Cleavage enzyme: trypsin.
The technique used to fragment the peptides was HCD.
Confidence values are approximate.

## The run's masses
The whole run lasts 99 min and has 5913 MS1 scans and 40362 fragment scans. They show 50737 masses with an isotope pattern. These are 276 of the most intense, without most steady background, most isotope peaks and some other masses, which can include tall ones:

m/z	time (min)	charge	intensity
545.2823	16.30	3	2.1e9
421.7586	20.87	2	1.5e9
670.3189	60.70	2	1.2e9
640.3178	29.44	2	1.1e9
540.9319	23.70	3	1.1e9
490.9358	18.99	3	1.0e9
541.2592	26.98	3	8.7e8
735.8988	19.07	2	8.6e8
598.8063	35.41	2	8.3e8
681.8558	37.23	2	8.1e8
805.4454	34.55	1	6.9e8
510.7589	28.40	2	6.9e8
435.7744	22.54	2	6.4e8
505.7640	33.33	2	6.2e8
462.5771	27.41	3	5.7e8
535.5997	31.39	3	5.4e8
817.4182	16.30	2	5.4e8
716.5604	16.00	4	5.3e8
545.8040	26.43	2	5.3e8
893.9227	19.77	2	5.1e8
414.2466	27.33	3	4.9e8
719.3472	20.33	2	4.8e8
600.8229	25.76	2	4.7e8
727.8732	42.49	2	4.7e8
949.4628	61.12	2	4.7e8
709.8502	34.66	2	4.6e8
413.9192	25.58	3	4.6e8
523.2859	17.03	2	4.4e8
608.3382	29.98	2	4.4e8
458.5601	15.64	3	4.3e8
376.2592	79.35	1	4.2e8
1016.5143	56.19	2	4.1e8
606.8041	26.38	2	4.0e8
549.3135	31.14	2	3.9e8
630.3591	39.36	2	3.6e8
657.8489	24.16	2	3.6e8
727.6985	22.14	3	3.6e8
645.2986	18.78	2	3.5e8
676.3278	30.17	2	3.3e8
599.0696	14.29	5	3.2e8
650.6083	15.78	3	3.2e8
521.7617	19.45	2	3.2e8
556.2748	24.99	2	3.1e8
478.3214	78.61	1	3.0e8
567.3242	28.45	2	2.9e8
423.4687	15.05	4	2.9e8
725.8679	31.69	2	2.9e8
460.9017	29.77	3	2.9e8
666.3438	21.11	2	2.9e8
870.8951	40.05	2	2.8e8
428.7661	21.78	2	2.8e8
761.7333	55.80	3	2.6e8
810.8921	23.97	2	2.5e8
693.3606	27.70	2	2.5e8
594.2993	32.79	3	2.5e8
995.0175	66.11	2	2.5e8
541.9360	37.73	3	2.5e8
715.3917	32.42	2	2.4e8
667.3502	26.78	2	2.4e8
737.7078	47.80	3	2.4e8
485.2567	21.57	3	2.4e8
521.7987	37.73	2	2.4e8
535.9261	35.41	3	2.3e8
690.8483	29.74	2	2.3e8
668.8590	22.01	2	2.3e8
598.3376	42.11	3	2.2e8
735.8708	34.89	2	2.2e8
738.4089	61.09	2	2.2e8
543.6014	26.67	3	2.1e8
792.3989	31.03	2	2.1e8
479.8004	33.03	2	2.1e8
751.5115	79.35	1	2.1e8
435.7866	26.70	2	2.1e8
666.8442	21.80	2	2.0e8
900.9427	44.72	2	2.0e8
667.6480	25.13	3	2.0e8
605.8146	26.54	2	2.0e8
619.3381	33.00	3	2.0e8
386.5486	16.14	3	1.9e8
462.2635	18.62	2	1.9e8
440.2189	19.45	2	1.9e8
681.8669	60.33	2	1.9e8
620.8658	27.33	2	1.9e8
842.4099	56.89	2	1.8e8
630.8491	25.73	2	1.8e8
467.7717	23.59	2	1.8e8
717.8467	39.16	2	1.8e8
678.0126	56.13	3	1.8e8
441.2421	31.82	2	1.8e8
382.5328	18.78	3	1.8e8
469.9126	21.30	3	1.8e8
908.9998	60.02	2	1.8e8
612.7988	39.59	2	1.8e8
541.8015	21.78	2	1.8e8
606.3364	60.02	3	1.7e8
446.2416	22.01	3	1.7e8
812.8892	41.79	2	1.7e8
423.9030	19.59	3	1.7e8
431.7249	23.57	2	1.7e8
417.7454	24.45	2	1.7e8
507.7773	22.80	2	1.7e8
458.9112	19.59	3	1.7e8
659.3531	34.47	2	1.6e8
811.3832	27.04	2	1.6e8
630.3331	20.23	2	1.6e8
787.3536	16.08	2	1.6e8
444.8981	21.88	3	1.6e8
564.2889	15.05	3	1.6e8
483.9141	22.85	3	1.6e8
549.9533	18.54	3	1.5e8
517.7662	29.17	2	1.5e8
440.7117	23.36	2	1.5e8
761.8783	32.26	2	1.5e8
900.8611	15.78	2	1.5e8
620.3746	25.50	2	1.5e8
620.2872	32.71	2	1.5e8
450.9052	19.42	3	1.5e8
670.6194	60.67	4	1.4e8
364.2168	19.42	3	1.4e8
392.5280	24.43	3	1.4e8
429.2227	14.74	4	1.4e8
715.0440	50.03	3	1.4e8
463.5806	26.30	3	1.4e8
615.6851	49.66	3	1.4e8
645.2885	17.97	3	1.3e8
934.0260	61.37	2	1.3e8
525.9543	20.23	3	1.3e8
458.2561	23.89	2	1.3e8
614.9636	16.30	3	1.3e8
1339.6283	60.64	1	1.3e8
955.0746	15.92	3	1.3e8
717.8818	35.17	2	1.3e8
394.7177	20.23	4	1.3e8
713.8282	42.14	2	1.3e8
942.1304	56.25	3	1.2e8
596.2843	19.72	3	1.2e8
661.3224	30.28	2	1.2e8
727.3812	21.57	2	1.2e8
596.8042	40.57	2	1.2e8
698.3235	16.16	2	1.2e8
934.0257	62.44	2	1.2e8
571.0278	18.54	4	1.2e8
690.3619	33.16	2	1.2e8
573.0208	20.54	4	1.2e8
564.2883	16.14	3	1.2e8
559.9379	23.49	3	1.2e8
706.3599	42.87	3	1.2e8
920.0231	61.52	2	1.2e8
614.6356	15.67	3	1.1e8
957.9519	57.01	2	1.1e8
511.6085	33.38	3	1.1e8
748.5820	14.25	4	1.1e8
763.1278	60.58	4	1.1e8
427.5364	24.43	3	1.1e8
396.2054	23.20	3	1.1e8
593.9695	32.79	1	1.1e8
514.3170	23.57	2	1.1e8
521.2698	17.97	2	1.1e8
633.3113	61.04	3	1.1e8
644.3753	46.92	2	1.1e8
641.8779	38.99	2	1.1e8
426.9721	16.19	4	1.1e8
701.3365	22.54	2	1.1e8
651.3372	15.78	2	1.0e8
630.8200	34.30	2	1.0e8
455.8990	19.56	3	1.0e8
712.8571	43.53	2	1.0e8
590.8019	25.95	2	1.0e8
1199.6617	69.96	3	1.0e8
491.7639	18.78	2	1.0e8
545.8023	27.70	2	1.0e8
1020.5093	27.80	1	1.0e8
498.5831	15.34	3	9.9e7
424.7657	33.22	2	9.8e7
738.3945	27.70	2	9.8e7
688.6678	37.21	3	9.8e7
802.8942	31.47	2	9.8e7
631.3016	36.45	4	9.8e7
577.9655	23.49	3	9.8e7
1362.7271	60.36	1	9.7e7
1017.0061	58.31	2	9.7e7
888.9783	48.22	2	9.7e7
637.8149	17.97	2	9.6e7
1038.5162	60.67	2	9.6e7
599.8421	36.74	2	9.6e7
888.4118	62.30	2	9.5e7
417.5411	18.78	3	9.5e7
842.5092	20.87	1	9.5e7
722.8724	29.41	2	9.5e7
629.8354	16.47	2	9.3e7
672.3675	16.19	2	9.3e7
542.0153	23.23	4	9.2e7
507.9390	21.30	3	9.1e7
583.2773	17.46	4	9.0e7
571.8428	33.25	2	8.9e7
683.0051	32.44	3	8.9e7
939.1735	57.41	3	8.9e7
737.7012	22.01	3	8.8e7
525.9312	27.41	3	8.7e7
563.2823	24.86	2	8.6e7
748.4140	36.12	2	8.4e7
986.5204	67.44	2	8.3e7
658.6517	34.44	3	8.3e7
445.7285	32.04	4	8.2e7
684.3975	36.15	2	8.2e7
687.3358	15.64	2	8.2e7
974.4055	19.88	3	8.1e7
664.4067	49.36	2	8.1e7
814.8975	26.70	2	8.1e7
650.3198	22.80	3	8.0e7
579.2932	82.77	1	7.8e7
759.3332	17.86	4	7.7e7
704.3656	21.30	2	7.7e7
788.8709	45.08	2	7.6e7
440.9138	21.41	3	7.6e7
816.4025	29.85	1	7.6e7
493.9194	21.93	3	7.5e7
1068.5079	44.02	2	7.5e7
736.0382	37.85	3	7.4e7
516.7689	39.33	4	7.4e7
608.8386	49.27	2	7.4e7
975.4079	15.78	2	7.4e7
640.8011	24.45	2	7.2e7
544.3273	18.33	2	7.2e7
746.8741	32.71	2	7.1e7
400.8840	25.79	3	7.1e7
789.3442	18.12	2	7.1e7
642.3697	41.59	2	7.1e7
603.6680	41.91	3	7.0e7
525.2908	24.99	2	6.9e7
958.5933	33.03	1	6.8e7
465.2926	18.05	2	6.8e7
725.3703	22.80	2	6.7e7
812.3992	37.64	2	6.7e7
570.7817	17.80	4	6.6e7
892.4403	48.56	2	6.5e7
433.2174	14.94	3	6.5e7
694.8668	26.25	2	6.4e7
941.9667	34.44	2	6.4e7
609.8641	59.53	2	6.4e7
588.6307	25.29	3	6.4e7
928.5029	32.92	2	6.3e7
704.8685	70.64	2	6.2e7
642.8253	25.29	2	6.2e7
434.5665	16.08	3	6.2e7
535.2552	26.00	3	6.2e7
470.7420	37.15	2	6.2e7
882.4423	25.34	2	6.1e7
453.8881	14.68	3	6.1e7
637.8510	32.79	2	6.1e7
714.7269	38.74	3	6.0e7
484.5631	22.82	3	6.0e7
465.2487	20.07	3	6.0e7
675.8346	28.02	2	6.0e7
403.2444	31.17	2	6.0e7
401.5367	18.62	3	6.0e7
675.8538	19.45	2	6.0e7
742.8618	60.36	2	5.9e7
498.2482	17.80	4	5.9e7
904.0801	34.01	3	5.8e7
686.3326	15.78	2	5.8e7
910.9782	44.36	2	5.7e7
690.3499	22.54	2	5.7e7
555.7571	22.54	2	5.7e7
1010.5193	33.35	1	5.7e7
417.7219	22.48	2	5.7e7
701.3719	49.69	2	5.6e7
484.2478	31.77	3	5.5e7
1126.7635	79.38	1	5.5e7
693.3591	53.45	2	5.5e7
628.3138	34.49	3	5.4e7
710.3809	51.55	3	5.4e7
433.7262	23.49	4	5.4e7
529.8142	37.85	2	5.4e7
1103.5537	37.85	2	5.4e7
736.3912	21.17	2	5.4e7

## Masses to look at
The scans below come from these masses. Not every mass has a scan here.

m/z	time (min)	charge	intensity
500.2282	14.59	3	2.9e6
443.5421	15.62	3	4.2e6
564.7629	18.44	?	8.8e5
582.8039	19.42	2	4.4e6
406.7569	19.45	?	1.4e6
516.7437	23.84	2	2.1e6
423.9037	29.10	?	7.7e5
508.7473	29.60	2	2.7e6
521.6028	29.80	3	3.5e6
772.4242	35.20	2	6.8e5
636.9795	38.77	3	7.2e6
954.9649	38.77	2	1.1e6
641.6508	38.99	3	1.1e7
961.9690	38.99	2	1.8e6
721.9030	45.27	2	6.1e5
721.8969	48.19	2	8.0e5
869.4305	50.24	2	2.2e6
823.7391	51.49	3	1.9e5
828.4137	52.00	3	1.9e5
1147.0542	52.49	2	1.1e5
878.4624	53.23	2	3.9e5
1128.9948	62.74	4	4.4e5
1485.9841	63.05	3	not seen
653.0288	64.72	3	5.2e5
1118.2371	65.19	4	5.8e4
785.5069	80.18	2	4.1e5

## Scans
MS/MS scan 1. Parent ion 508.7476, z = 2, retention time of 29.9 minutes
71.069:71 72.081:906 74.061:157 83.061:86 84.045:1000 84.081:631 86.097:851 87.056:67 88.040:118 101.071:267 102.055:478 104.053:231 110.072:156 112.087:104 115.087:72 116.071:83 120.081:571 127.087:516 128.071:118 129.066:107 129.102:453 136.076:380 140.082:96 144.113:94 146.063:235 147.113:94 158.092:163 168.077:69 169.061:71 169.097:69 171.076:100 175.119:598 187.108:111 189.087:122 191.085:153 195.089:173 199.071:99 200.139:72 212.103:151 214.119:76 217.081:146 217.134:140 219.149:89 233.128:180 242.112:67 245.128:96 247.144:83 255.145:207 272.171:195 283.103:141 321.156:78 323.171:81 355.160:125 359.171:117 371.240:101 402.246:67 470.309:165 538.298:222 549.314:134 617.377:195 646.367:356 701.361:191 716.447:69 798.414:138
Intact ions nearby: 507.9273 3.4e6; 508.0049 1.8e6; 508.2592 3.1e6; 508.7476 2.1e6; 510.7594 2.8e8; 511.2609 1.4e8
First choice: MSPYSLYR (0.98)
Fragment ions:
* 86.10 = Imm-L/I
* 104.05 = Imm-M
* 112.09 = Imm-R-NH3
* 136.08 = Imm-Y
* 158.09 = y1-NH3+
* 175.12 = y1+
* 191.09 = a2+
* 321.16 = y2-NH3+
* 538.30 = y4+
* 701.36 = y5+
* 798.41 = y6+
Probable co-eluting peptide: QGDVFVVPR, charge 2, m/z 508.78; its peaks: y2+ 272.17, y3+ 371.24, y4+ 470.31, y5+ 617.38, y6+ 716.45

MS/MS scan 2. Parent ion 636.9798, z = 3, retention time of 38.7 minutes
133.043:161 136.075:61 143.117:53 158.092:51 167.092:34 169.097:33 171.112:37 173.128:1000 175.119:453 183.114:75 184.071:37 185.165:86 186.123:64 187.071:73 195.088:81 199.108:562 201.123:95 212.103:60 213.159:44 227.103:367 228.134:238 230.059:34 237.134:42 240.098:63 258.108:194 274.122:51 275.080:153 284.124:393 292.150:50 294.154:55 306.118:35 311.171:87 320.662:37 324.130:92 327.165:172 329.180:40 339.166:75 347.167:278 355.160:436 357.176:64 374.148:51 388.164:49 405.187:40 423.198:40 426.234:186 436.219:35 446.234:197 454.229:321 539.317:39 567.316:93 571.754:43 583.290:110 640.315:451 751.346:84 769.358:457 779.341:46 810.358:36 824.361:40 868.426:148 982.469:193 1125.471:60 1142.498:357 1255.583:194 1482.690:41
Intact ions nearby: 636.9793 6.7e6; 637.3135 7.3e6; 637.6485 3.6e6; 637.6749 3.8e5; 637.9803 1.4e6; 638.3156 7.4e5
First choice: SIPEGAVIC(cam)NVEGHVGDR (0.99)
Fragment ions:
* 133.04 = Imm-C(cam)
* 143.12 = int. AV-CO
* 158.09 = y1-NH3+
* 167.09 = int. GH-CO
* 171.11 = int. AV
* 173.13 = a2+
* 175.12 = y1+
* 183.11 = b2-H2O+
* 185.17 = int. VI-CO
* 187.07 = int. EG
* 195.09 = int. GH
* 199.11 = int. PE-CO
* 201.12 = b2+
* 213.16 = int. VI
* 227.10 = int. PE
* 228.13 = int. GAV
* 237.13 = int. HV
* 240.10 = int. EGA-H2O
* 258.11 = int. EGA
* 274.12 = int. IC(cam)
* 275.08 = int. C(cam)N
* 284.12 = int. PEG
* 292.15 = y5++
* 294.15 = int. GHV
* 306.12 = int. EGH-H2O
* 320.66 = y6++
* 324.13 = int. EGH
* 347.17 = y3+
* 355.16 = int. PEGA
* 357.18 = int. EGAV
* 374.15 = int. C(cam)NV
* 388.16 = int. IC(cam)N
* 423.20 = int. VEGH
* 446.23 = y4+
* 454.23 = int. PEGAV
* 567.32 = int. PEGAVI
* 571.75 = y10++
* 583.29 = y5+
* 640.32 = y6+
* 751.35 = y7-H2O+
* 769.36 = y7+
* 868.43 = y8+
* 982.47 = y9+
* 1125.47 = y10-NH3+
* 1142.50 = y10+
* 1255.58 = y11+

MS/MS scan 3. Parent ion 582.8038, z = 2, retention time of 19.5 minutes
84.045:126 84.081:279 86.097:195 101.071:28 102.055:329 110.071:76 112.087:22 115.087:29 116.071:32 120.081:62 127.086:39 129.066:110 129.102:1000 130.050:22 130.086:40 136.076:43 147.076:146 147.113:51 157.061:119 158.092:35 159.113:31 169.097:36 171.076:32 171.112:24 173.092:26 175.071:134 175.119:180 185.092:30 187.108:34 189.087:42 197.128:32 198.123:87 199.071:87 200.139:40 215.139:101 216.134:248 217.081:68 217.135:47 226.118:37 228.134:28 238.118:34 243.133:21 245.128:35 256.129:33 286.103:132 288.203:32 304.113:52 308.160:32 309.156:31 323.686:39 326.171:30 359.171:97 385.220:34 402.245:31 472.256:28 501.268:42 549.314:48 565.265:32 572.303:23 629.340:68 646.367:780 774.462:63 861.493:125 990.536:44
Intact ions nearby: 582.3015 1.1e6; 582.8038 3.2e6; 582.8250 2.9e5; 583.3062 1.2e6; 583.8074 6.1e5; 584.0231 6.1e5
First choice: SSESKPFNLR (0.99)
Fragment ions:
* 84.05 = Imm-E-H2O
* 84.08 = Imm-K-NH3
* 86.10 = Imm-L/I
* 102.06 = Imm-E
* 112.09 = Imm-R-NH3
* 120.08 = Imm-F
* 147.08 = a2+
* 157.06 = b2-H2O+
* 158.09 = y1-NH3+
* 175.07 = b2+
* 175.12 = y1+
* 286.10 = b3-H2O+
* 288.20 = y2+
* 304.11 = b3+
* 323.69 = y5++
* 359.17 = int. PFN
* 385.22 = y3-NH3+
* 402.25 = y3+
* 472.26 = int. PFNL
* 549.31 = y4+
* 629.34 = y5-NH3+
* 646.37 = y5+
* 774.46 = y6+
* 861.49 = y7+
* 990.54 = y8+

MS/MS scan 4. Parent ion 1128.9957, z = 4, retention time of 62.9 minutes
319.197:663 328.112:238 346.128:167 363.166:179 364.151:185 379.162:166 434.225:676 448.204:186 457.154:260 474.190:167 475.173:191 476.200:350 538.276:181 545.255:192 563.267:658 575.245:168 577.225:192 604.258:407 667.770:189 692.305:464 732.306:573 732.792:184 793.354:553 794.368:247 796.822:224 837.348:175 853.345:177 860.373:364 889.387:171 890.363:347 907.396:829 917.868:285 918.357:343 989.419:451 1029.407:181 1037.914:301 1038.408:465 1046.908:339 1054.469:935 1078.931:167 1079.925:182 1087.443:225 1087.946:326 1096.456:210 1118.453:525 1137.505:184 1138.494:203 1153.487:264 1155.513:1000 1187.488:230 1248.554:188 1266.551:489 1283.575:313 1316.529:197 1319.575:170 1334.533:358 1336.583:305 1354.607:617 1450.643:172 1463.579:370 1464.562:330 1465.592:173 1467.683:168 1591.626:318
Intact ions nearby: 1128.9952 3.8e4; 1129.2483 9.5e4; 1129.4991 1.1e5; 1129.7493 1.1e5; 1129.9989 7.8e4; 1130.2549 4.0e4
First choice: (cam)-SGHHQQQEESEEQNEGNSVLSGFSSEFLAQTFNTEEDTAK (0.65) / none of these (0.35)
Fragment ions:
* 319.20 = y3+
* 363.17 = int. TFN
* 364.15 = int. SEF
* 379.16 = int. SGFS
* 434.23 = y4+
* 448.20 = a4+
* 476.20 = b4+
* 545.26 = y5-H2O+
* 563.27 = y5+
* 604.26 = b5+
* 667.77 = b11++
* 692.31 = y6+
* 732.31 = b6+
* 793.35 = y7+
* 853.35 = b14++
* 860.37 = b7+
* 889.39 = y8-H2O+
* 890.36 = y8-NH3+
* 907.40 = y8+
* 917.87 = b15++
* 989.42 = b8+
* 1037.91 = b18-H2O++
* 1038.41 = b18-NH3++
* 1046.91 = b18++
* 1054.47 = y9+
* 1087.44 = b19-H2O++
* 1087.95 = b19-NH3++
* 1096.46 = b19++
* 1118.45 = b9+
* 1137.51 = y10-H2O+
* 1138.49 = y10-NH3+
* 1155.51 = y10+
* 1187.49 = b10-H2O+
* 1266.55 = y11-NH3+
* 1283.58 = y11+
* 1316.53 = b11-H2O+
* 1334.53 = b11+
* 1336.58 = y12-H2O+
* 1354.61 = y12+
* 1463.58 = b12+
* 1467.68 = y13+
* 1591.63 = b13+

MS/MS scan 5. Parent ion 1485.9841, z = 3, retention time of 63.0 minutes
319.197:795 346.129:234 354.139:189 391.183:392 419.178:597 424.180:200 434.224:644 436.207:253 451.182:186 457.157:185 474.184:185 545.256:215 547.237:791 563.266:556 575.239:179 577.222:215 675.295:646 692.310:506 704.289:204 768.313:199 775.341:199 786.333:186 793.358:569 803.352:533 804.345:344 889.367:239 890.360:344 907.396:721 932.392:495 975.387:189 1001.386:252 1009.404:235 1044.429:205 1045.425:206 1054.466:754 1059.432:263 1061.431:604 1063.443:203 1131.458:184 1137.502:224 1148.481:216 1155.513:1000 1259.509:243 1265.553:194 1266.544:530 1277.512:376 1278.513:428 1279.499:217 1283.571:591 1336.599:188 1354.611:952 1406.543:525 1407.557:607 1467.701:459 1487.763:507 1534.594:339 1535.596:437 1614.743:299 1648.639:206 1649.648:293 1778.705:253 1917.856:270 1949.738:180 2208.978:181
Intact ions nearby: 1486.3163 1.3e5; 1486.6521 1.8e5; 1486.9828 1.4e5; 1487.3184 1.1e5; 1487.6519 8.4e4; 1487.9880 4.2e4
First choice: SGHHQQQEESEEQNEGNSVLSGFSSEFLAQTFNTEEDTAK (0.99)
Fragment ions:
* 319.20 = y3+
* 391.18 = a4+
* 419.18 = b4+
* 434.22 = y4+
* 451.18 = int. FSSE
* 474.18 = int. QEES
* 545.26 = y5-H2O+
* 547.24 = b5+
* 563.27 = y5+
* 675.30 = b6+
* 692.31 = y6+
* 775.34 = y7-H2O+
* 786.33 = b7-NH3+
* 793.36 = y7+
* 803.35 = b7+
* 890.36 = y8-NH3+
* 907.40 = y8+
* 932.39 = b8+
* 1009.40 = b18-H2O++
* 1054.47 = y9+
* 1059.43 = b19-NH3++
* 1061.43 = b9+
* 1131.46 = b10-NH3+
* 1137.50 = y10-H2O+
* 1148.48 = b10+
* 1155.51 = y10+
* 1259.51 = b11-H2O+
* 1265.55 = y11-H2O+
* 1266.54 = y11-NH3+
* 1277.51 = b11+
* 1278.51 = b11+ isotope
* 1283.57 = y11+
* 1336.60 = y12-H2O+
* 1354.61 = y12+
* 1406.54 = b12+
* 1407.56 = b12+ isotope
* 1467.70 = y13+
* 1534.59 = b13+
* 1535.60 = b13+ isotope
* 1614.74 = y14+
* 1648.64 = b14+
* 1649.65 = b14+ isotope
* 1917.86 = y17+
* 2208.98 = y20+

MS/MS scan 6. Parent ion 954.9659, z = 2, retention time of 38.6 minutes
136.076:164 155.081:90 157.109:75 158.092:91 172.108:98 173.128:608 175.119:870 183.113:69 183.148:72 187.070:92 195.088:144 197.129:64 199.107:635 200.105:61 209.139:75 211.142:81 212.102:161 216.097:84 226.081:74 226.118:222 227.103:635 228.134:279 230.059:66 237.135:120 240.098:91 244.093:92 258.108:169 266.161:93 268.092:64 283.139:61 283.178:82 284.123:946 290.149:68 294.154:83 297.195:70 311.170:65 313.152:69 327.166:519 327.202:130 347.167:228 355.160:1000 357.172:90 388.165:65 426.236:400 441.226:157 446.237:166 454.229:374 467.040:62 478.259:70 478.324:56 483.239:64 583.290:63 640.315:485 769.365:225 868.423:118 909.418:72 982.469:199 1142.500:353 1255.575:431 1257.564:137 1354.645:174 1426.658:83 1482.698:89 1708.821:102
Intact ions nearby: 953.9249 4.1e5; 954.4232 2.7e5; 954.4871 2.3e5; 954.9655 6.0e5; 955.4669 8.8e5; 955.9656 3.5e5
The same neutral mass as scan 2, in a different charge state and at about the same time. The peaks in common include scan 2's y4+, y5+, y6+, y7+, y8+, y9+, y10+ and y11+.
First choice: SIPEGAVIC(cam)NVEGHVGDR (0.99)
Fragment ions:
* 157.11 = y1-H2O+
* 158.09 = y1-NH3+
* 173.13 = a2+
* 175.12 = y1+
* 183.11 = b2-H2O+
* 228.13 = int. GAV
* 240.10 = int. EGA-H2O
* 258.11 = int. EGA
* 284.12 = int. PEG
* 290.15 = y2+
* 294.15 = int. GHV
* 347.17 = y3+
* 355.16 = int. PEGA
* 388.17 = int. IC(cam)N
* 446.24 = y4+
* 454.23 = int. PEGAV
* 583.29 = y5+
* 640.32 = y6+
* 769.37 = y7+
* 868.42 = y8+
* 982.47 = y9+
* 1142.50 = y10+
* 1255.58 = y11+
* 1354.65 = y12+
* 1482.70 = y14+
* 1708.82 = y16+

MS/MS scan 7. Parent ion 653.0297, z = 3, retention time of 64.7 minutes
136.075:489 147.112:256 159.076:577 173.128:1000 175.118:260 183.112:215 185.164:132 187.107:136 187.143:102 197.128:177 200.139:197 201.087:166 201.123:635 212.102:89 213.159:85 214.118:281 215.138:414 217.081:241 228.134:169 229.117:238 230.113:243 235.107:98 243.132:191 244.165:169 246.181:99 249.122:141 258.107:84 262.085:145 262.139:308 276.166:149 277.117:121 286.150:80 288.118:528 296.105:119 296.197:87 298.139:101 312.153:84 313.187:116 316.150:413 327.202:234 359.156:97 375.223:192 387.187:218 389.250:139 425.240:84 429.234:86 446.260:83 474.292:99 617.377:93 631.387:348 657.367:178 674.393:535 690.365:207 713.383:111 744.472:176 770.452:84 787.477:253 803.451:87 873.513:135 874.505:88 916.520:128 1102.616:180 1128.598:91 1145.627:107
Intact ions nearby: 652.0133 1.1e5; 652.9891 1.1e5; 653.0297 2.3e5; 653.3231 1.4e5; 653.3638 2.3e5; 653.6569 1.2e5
First choice: SAEVVNLVTQELGGK(carb)ITR (0.75) / SAEVVNIVTQELGGK(carb)ITR (0.15)
Fragment ions under the best match:
* 159.08 = b2+
* 175.12 = y1+
* 228.13 = int. LGG
* 276.17 = y2+
* 286.15 = int. GGK(carb)
* 288.12 = b3+
* 313.19 = int. VVN
* 327.20 = int. VNL
* 359.16 = int. TQE
* 387.19 = b4+
* 389.25 = y3+
* 617.38 = y5+
* 657.37 = y6-NH3+
* 674.39 = y6+
* 713.38 = b7+
* 770.45 = y7-NH3+
* 787.48 = y7+
* 916.52 = y8+
* 1128.60 = y10-NH3+
* 1145.63 = y10+

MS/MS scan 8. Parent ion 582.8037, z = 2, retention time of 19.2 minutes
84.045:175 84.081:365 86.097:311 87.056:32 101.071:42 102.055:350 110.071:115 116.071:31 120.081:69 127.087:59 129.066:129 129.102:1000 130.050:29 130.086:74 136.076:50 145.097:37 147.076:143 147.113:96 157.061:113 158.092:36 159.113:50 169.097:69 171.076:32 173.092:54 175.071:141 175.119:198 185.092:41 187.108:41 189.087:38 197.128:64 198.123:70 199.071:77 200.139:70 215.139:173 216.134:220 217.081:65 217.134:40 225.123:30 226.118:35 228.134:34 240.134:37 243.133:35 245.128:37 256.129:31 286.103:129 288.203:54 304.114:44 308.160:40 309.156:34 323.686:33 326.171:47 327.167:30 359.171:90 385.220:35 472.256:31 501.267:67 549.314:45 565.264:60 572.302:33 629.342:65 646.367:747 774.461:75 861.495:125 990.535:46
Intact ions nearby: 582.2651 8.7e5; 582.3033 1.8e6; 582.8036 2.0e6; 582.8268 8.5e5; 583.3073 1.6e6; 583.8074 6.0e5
The same precursor as scan 3 and at about the same time. The peaks in common include that scan's y1+, y2+, y4+, y5+, y5++, y6+, y7+ and y8+.
First choice: SSESKPFNLR (0.99)
Fragment ions:
* 84.05 = Imm-E-H2O
* 84.08 = Imm-K-NH3
* 86.10 = Imm-L/I
* 87.06 = Imm-N
* 102.06 = Imm-E
* 120.08 = Imm-F
* 147.08 = a2+
* 157.06 = b2-H2O+
* 158.09 = y1-NH3+
* 175.07 = b2+
* 175.12 = y1+
* 286.10 = b3-H2O+
* 288.20 = y2+
* 304.11 = b3+
* 323.69 = y5++
* 359.17 = int. PFN
* 385.22 = y3-NH3+
* 472.26 = int. PFNL
* 549.31 = y4+
* 629.34 = y5-NH3+
* 646.37 = y5+
* 774.46 = y6+
* 861.50 = y7+
* 990.54 = y8+

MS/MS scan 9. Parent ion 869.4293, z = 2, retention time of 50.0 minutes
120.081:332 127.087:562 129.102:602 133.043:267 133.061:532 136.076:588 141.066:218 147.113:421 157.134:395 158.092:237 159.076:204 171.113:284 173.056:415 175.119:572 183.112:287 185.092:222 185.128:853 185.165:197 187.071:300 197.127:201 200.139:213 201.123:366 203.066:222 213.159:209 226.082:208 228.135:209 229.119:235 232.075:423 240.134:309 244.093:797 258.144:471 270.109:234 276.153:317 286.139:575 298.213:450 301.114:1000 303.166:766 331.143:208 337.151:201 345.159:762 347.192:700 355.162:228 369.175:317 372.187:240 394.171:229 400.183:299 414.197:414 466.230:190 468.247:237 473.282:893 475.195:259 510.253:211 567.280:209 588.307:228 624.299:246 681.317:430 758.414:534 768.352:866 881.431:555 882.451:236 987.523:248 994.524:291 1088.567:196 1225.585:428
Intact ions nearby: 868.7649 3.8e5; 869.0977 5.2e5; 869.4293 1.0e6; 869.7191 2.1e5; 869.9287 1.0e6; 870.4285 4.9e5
First choice: IGDQVC(cam)ALLSGGGYAEK (0.99)
Fragment ions:
* 129.10 = y1-H2O+
* 133.04 = Imm-C(cam)
* 136.08 = Imm-Y
* 147.11 = y1+
* 171.11 = b2+
* 258.14 = a3+
* 276.15 = y2+
* 286.14 = b3+
* 298.21 = int. ALL
* 301.11 = int. GDQ
* 331.14 = int. VC(cam)A
* 345.16 = int. C(cam)AL
* 347.19 = y3+
* 400.18 = int. GDQV
* 414.20 = b4+
* 510.25 = y4+
* 567.28 = y5+
* 624.30 = y6+
* 681.32 = y7+
* 768.35 = y8+
* 881.43 = y9+
* 994.52 = y10+
* 1225.59 = y12+

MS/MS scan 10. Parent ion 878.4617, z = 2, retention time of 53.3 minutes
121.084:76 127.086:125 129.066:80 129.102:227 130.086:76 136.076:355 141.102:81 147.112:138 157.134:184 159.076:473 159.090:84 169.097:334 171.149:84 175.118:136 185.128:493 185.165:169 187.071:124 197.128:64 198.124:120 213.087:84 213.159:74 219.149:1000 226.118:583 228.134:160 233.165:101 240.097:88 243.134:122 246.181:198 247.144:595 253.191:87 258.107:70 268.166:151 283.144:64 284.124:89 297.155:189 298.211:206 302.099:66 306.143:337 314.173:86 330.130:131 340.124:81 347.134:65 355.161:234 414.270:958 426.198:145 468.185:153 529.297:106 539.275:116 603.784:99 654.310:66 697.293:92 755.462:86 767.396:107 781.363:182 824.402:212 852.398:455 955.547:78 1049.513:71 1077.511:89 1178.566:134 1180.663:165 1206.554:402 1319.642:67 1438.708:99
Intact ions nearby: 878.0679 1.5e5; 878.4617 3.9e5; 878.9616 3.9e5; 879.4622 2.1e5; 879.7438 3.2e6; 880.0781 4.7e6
First choice: FVVDDPQAELIDPAVK (0.99)
Fragment ions:
* 129.10 = y1-H2O+
* 130.09 = y1-NH3+
* 147.11 = y1+
* 219.15 = a2+
* 246.18 = y2+
* 247.14 = b2+
* 268.17 = int. PAV
* 284.12 = int. DPA
* 297.16 = int. PQA
* 314.17 = int. VVD
* 330.13 = int. VDD
* 414.27 = y4+
* 426.20 = int. PQAE
* 529.30 = y5+
* 755.46 = y7+
* 955.55 = y9+
* 1180.66 = y11+

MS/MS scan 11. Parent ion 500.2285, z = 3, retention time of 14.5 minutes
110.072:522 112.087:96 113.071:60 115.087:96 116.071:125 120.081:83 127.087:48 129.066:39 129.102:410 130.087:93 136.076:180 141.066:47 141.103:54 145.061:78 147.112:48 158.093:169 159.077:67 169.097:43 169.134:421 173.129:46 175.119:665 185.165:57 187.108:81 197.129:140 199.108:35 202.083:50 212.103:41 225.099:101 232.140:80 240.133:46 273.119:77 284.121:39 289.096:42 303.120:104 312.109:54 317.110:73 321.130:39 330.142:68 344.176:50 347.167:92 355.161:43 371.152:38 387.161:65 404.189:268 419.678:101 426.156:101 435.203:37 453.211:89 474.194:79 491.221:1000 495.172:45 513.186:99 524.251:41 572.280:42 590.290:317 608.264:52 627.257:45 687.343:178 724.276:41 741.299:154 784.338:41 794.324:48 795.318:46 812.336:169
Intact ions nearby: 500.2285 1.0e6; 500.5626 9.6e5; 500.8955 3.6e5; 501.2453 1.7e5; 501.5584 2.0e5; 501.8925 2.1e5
First choice: NC(pam)HSIDAPVSGGDR (0.75) / none of these (0.25)
Fragment ions:
* 110.07 = Imm-H
* 112.09 = Imm-R-NH3
* 141.10 = int. AP-CO
* 145.06 = int. SG
* 158.09 = y1-NH3+
* 169.10 = int. AP
* 169.13 = int. PV-CO
* 175.12 = y1+
* 187.11 = int. VS
* 197.13 = int. PV
* 202.08 = int. SGG
* 225.10 = int. HS
* 273.12 = y2-NH3+
* 289.10 = b2+
* 317.11 = int. SGGD
* 330.14 = y3-NH3+
* 344.18 = y7++
* 347.17 = y3+
* 371.15 = b6++
* 387.16 = y4-NH3+
* 404.19 = y4+
* 426.16 = b3+
* 453.21 = int. HSID
* 474.19 = y5-NH3+
* 491.22 = y5+
* 513.19 = b4+
* 572.28 = y6-H2O+
* 590.29 = y6+
* 608.26 = b5-H2O+
* 687.34 = y7+
* 724.28 = b6-NH3+
* 741.30 = b6+
* 784.34 = a7+
* 794.32 = b7-H2O+
* 812.34 = b7+

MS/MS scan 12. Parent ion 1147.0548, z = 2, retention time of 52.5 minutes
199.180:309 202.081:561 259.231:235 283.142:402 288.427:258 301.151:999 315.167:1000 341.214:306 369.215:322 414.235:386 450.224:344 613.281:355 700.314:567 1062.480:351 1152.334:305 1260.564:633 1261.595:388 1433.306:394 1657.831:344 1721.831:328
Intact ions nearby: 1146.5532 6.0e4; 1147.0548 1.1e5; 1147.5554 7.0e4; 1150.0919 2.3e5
First choice: VSNLLYVDQPTGTGFSYSTDK via the M+1 peak (0.90)
Fragment ions:
* 202.08 = int. SN
* 283.14 = b3-H2O+
* 301.15 = b3+
* 315.17 = int. SNL
* 414.24 = b4+
* 450.22 = y4+
* 613.28 = y5+
* 700.31 = y6+
* 1062.48 = y10+
* 1260.56 = y12+

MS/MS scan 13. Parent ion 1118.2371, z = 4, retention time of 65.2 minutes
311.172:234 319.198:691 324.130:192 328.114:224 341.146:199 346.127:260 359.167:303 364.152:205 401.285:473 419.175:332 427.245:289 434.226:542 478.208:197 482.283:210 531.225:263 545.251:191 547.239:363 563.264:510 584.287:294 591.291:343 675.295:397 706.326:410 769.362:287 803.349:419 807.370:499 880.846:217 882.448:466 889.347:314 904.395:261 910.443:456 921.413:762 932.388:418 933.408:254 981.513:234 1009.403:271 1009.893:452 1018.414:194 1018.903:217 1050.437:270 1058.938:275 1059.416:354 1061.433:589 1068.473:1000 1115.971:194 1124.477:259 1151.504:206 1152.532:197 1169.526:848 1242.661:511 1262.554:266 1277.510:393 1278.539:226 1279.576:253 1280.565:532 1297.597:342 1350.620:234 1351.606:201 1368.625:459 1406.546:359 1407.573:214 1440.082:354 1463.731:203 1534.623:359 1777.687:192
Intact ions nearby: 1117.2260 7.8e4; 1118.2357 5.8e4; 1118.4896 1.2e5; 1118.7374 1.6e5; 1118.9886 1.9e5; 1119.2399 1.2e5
Relative to scan 5, this peptide measures about 13.99 Da heavier. Recurring here: scan 5's b8+, b9+, b11+, b12+, b13+, y3+, y4+ and y5+. Shifted by that mass: scan 5's y9+ to 1068.47, y10+ to 1169.53, y12+ to 1368.63.
First choice: SGHHQQQEESEEQNEGNSVLSGFSSEFLAQTFNTE(me)EDTAK (0.85) / none of these (0.15)
Fragment ions:
* 319.20 = y3+
* 364.15 = int. SEF
* 419.18 = b4+
* 434.23 = y4+
* 531.23 = b9++
* 545.25 = y5-H2O+
* 547.24 = b5+
* 563.26 = y5+
* 675.30 = b6+
* 706.33 = y6+
* 803.35 = b7+
* 807.37 = y7+
* 880.85 = b15-NH3++
* 889.35 = b15++
* 904.40 = y8-NH3+
* 921.41 = y8+
* 932.39 = b8+
* 1009.40 = b18-H2O++
* 1009.89 = b18-NH3++
* 1018.41 = b18++
* 1058.94 = b19-H2O++
* 1059.42 = b19-NH3++
* 1061.43 = b9+
* 1068.47 = y9+
* 1115.97 = b20-NH3++
* 1124.48 = b20++
* 1151.50 = y10-H2O+
* 1169.53 = y10+
* 1277.51 = b11+
* 1279.58 = y11-H2O+
* 1280.57 = y11-NH3+
* 1297.60 = y11+
* 1350.62 = y12-H2O+
* 1351.61 = y12-NH3+
* 1368.63 = y12+
* 1406.55 = b12+
* 1534.62 = b13+
* 1777.69 = b15+

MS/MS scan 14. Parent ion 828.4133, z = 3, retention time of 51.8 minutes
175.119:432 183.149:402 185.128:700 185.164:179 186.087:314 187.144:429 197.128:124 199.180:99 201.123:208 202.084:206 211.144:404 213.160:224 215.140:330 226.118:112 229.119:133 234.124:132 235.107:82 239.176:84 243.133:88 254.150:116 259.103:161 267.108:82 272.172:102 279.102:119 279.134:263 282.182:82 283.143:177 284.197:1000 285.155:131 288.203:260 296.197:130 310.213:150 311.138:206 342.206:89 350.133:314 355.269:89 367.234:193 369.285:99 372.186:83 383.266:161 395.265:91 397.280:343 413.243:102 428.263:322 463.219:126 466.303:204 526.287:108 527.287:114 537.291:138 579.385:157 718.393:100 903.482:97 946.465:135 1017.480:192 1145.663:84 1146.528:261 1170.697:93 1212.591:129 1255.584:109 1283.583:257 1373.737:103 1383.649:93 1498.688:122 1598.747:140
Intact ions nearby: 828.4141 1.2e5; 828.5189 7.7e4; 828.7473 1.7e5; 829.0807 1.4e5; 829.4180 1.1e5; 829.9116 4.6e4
First choice: IAYDIPIVTDVHEASQC(cam)E(me)PVGR (0.35) / none of these (0.65)
Fragment ions:
* 175.12 = y1+
* 185.13 = b2+
* 428.26 = y4+
* 463.22 = b4+
* 1017.48 = y9+
* 1146.53 = y10+
* 1283.58 = y11+

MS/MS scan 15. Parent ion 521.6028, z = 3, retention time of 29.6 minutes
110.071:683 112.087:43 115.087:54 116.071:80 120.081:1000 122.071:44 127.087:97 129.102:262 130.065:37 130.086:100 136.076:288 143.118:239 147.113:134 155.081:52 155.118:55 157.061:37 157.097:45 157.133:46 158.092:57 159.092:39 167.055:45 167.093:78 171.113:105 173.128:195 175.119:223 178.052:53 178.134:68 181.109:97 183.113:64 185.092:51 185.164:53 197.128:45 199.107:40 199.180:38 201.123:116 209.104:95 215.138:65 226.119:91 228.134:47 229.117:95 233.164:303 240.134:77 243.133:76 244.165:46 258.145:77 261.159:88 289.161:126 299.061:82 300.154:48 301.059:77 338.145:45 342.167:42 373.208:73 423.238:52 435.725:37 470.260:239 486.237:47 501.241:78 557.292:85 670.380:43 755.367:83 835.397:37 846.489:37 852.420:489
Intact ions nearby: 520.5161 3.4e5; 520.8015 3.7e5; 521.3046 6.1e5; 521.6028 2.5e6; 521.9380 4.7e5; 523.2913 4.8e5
First choice: LFLEAHPGAYTTSR (0.45) / none of these (0.55)
Fragment ions:
* 110.07 = Imm-H
* 112.09 = Imm-R-NH3
* 120.08 = Imm-F
* 127.09 = int. PG-CO
* 136.08 = Imm-Y
* 155.08 = int. PG
* 158.09 = y1-NH3+
* 175.12 = y1+
* 181.11 = int. AH-CO
* 209.10 = int. AH
* 215.14 = int. LE-CO
* 226.12 = int. PGA
* 233.16 = a2+
* 243.13 = int. LE
* 261.16 = b2+
* 338.15 = int. EAH
* 486.24 = y9-H2O++
* 755.37 = y7+
* 835.40 = y8-NH3+
* 852.42 = y8+

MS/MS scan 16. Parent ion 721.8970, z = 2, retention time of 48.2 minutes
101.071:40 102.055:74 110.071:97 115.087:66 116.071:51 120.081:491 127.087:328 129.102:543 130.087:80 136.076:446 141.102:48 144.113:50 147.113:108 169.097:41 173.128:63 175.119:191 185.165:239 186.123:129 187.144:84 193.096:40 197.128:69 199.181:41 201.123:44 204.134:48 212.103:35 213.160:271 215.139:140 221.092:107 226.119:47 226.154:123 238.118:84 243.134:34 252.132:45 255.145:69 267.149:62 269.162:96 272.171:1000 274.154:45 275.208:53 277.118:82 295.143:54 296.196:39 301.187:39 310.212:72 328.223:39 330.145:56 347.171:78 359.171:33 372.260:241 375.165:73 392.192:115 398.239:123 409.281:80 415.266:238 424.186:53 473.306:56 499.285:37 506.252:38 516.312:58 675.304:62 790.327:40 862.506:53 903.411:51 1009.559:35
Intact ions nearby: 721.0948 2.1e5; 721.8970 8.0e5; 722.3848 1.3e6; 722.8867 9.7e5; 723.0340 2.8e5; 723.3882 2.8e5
First choice: VLLTILDSSNDPR (0.99)
Fragment ions:
* 175.12 = y1+
* 185.17 = a2+
* 213.16 = b2+
* 255.15 = y2-NH3+
* 272.17 = y2+
* 310.21 = int. LLT-H2O
* 328.22 = int. LLT
* 409.28 = b4-H2O+
* 675.30 = y6+
* 790.33 = y7+
* 903.41 = y8+

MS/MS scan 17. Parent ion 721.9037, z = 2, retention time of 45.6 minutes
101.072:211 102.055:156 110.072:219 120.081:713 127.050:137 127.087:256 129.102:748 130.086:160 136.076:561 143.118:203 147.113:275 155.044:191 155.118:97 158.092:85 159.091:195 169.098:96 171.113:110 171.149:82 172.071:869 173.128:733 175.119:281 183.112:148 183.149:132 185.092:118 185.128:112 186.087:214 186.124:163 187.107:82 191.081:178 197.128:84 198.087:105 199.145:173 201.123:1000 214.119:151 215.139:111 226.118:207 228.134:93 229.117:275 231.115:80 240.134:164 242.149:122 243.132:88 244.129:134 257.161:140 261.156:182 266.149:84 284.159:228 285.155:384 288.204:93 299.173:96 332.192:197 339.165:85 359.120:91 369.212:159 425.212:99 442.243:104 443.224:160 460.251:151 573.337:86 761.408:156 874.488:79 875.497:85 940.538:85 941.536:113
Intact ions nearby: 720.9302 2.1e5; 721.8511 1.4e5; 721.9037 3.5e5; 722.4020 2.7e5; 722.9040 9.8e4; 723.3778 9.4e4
First choice: GNIANVISTIQANK (0.99)
Fragment ions:
* 101.07 = Imm-Q
* 129.10 = y1-H2O+
* 130.09 = y1-NH3+
* 147.11 = y1+
* 155.04 = b2-NH3+
* 172.07 = b2+
* 244.13 = y2-NH3+
* 257.16 = a3+
* 261.16 = y2+
* 285.16 = b3+
* 299.17 = int. NIA
* 332.19 = y3+
* 339.17 = b4-NH3+
* 442.24 = y4-H2O+
* 443.22 = y4-NH3+
* 460.25 = y4+
* 573.34 = y5+
* 761.41 = y7+

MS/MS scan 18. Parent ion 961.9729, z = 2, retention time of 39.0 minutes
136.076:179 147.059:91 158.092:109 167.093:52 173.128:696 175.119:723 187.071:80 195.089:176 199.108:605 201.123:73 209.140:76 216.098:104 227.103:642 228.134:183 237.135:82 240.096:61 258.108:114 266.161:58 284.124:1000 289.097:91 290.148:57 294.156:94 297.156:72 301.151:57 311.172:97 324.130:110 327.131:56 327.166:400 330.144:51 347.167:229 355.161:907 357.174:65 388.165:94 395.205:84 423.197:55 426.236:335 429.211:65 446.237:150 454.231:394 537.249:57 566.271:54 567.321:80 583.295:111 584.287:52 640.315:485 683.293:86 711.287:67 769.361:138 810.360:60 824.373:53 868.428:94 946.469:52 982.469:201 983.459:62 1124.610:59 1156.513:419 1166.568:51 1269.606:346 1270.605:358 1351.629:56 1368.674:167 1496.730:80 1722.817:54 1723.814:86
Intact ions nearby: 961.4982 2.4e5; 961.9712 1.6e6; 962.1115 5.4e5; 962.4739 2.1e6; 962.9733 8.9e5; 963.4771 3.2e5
Against scan 2, this peptide measures about 14.01 Da heavier. Recurring here: that scan's y1+, y3+, y4+, y5+, y6+, y7+, y8+ and y9+. Moved by the same mass: scan 2's y10+ to 1156.51, y11+ to 1269.61.
First choice: SIPEGAVIC(pam)NVEGHVGDR (0.90)
Fragment ions:
* 158.09 = y1-NH3+
* 173.13 = a2+
* 175.12 = y1+
* 201.12 = b2+
* 228.13 = int. GAV
* 240.10 = int. EGA-H2O
* 258.11 = int. EGA
* 284.12 = int. PEG
* 290.15 = y2+
* 294.16 = int. GHV
* 324.13 = int. EGH
* 330.14 = y3-NH3+
* 347.17 = y3+
* 355.16 = int. PEGA
* 357.17 = int. EGAV
* 388.17 = int. C(pam)NV
* 423.20 = int. VEGH
* 429.21 = y4-NH3+
* 446.24 = y4+
* 454.23 = int. PEGAV
* 566.27 = y5-NH3+
* 583.30 = y5+
* 640.32 = y6+
* 769.36 = y7+
* 868.43 = y8+
* 982.47 = y9+
* 1156.51 = y10+
* 1269.61 = y11+
* 1270.61 = y11+ isotope
* 1351.63 = y12-NH3+
* 1368.67 = y12+
* 1496.73 = y14+
* 1722.82 = y16+
* 1723.81 = y16+ isotope

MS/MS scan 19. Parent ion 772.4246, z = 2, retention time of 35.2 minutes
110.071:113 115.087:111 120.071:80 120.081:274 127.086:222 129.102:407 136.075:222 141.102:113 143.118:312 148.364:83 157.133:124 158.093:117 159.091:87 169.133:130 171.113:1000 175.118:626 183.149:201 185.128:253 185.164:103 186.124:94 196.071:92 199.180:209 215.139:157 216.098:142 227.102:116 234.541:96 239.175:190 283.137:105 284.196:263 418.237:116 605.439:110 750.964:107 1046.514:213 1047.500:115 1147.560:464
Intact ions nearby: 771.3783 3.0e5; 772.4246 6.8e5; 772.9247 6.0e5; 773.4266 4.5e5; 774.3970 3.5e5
First choice: VALITGGASGIGEATAR (0.90)
Fragment ions:
* 143.12 = a2+
* 157.13 = int. AL-CO
* 158.09 = y1-NH3+
* 171.11 = b2+
* 175.12 = y1+
* 185.13 = int. AL
* 215.14 = int. IT
* 216.10 = int. TGG
* 284.20 = b3+
* 418.24 = y4+
* 1046.51 = y12+
* 1147.56 = y13+

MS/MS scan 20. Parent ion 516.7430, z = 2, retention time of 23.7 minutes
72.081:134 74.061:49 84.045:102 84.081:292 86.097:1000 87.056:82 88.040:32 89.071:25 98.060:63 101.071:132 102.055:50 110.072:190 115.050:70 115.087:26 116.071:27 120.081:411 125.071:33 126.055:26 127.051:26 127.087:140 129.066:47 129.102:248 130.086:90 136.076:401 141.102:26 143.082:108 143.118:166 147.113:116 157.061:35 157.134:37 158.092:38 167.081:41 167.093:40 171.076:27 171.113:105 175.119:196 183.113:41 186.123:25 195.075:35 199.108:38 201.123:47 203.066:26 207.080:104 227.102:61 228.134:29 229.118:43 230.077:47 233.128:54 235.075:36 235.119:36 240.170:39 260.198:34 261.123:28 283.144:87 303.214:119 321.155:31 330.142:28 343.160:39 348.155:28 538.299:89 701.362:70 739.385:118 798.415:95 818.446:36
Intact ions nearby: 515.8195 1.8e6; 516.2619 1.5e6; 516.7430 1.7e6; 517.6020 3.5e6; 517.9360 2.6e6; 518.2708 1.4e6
Relative to scan 1, this peptide measures about 15.99 Da heavier. The peaks in common include scan 1's y1+, y4+, y5+ and y6+.
First choice: M(ox)SPYSLYR (0.95)
Fragment ions:
* 86.10 = Imm-L/I
* 136.08 = Imm-Y
* 158.09 = y1-NH3+
* 171.08 = b2-CH4SO+
* 175.12 = y1+
* 207.08 = a2+
* 235.08 = b2+
* 321.16 = y2-NH3+
* 348.16 = int. SPY
* 538.30 = y4+
* 701.36 = y5+
* 798.42 = y6+

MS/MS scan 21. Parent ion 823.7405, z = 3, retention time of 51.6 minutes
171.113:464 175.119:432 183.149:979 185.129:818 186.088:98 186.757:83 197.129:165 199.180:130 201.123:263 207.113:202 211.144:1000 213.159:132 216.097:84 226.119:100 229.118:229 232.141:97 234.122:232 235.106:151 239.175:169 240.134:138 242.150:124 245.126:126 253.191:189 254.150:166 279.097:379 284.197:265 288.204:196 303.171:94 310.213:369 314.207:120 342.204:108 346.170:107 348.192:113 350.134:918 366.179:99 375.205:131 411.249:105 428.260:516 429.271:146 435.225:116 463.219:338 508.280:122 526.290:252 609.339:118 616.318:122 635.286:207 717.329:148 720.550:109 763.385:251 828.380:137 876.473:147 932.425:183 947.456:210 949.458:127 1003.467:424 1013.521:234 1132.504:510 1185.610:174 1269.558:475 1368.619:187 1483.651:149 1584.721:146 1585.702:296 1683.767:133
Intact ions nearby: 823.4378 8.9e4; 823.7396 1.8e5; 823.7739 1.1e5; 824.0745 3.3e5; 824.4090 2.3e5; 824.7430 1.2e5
First choice: IAYDIPIVTDVHEASQC(cam)EPVGR (0.50) / IAYDLPIVTDVHEASQC(cam)EPVGR (0.50)
Fragment ions under the best match:
* 175.12 = y1+
* 185.13 = b2+
* 232.14 = y2+
* 254.15 = int. PVG
* 310.21 = int. PIV
* 314.21 = int. IVT
* 348.19 = b3+
* 350.13 = int. AYD
* 366.18 = int. VHE
* 428.26 = y4+
* 435.23 = a4+
* 463.22 = b4+
* 526.29 = int. PIVTD
* 635.29 = y11++
* 717.33 = y6+
* 828.38 = y7-NH3+
* 932.43 = y8+
* 947.46 = y17++
* 1003.47 = y9+
* 1132.50 = y10+
* 1269.56 = y11+
* 1368.62 = y12+
* 1483.65 = y13+
* 1584.72 = y14+
* 1683.77 = y15+

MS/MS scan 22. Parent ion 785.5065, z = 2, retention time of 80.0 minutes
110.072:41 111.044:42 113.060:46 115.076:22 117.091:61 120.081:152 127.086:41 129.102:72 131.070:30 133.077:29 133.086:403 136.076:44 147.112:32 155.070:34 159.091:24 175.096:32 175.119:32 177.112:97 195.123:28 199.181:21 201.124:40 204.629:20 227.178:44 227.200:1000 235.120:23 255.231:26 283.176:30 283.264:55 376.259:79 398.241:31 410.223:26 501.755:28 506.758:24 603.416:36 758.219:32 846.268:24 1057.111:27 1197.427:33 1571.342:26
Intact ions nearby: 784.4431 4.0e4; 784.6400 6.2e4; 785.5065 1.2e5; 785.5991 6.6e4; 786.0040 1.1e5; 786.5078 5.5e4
First choice: no reliable match

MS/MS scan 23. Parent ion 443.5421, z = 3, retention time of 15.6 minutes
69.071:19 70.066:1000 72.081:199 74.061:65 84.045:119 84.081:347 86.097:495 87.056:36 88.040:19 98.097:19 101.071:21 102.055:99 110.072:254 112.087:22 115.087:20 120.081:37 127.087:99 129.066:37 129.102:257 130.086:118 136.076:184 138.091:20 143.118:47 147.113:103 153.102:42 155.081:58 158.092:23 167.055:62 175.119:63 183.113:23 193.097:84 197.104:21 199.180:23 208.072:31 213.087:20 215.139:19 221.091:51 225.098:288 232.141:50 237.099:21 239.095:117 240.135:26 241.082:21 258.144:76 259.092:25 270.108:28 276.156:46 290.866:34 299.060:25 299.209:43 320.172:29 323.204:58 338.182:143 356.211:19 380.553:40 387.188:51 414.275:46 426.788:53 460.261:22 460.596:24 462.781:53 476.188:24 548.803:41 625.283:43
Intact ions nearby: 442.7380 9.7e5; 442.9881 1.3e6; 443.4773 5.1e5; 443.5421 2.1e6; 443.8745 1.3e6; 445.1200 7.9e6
First choice: SHIPDGPGYEEK (0.90)
Fragment ions:
* 70.07 = Imm-P
* 74.06 = y1++
* 84.05 = Imm-E-H2O
* 84.08 = Imm-K-NH3
* 86.10 = Imm-L/I
* 88.04 = Imm-D
* 102.06 = Imm-E
* 110.07 = Imm-H
* 127.09 = int. GP-CO
* 129.10 = y1-H2O+
* 130.09 = y1-NH3+
* 136.08 = Imm-Y
* 147.11 = y1+
* 155.08 = int. GP
* 193.10 = int. GY-CO
* 197.10 = a2+
* 213.09 = int. PD
* 221.09 = int. GY
* 225.10 = b2+
* 241.08 = int. EE-H2O
* 258.14 = y2-H2O+
* 259.09 = int. EE
* 270.11 = int. PDG
* 276.16 = y2+
* 320.17 = b3-H2O+
* 338.18 = b3+
* 387.19 = y3-H2O+
* 625.28 = y5+

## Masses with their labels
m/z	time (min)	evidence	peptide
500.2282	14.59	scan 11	NC(pam)HSIDAPVSGGDR (uncertain)
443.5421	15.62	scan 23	SHIPDGPGYEEK
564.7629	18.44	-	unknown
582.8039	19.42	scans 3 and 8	SSESKPFNLR
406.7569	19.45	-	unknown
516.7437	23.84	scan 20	M(ox)SPYSLYR
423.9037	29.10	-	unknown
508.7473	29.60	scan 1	MSPYSLYR
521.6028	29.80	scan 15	LFLEAHPGAYTTSR (only a guess)
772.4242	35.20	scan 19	VALITGGASGIGEATAR
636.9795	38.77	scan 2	SIPEGAVIC(cam)NVEGHVGDR
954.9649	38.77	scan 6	SIPEGAVIC(cam)NVEGHVGDR
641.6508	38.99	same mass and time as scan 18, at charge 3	SIPEGAVIC(pam)NVEGHVGDR
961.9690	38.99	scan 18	SIPEGAVIC(pam)NVEGHVGDR
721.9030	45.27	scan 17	GNIANVISTIQANK
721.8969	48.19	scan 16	VLLTILDSSNDPR
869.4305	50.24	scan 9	IGDQVC(cam)ALLSGGGYAEK
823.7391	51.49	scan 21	IAYDIPIVTDVHEASQC(cam)EPVGR (I or L uncertain)
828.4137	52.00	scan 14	IAYDIPIVTDVHEASQC(cam)E(me)PVGR (only a guess)
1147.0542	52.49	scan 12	VSNLLYVDQPTGTGFSYSTDK via the M+1 peak
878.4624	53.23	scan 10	FVVDDPQAELIDPAVK
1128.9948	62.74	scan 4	(cam)-SGHHQQQEESEEQNEGNSVLSGFSSEFLAQTFNTEEDTAK (uncertain)
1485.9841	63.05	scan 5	SGHHQQQEESEEQNEGNSVLSGFSSEFLAQTFNTEEDTAK
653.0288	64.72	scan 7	SAEVVNLVTQELGGK(carb)ITR (I or L uncertain)
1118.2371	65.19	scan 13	SGHHQQQEESEEQNEGNSVLSGFSSEFLAQTFNTE(me)EDTAK
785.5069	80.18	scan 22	unknown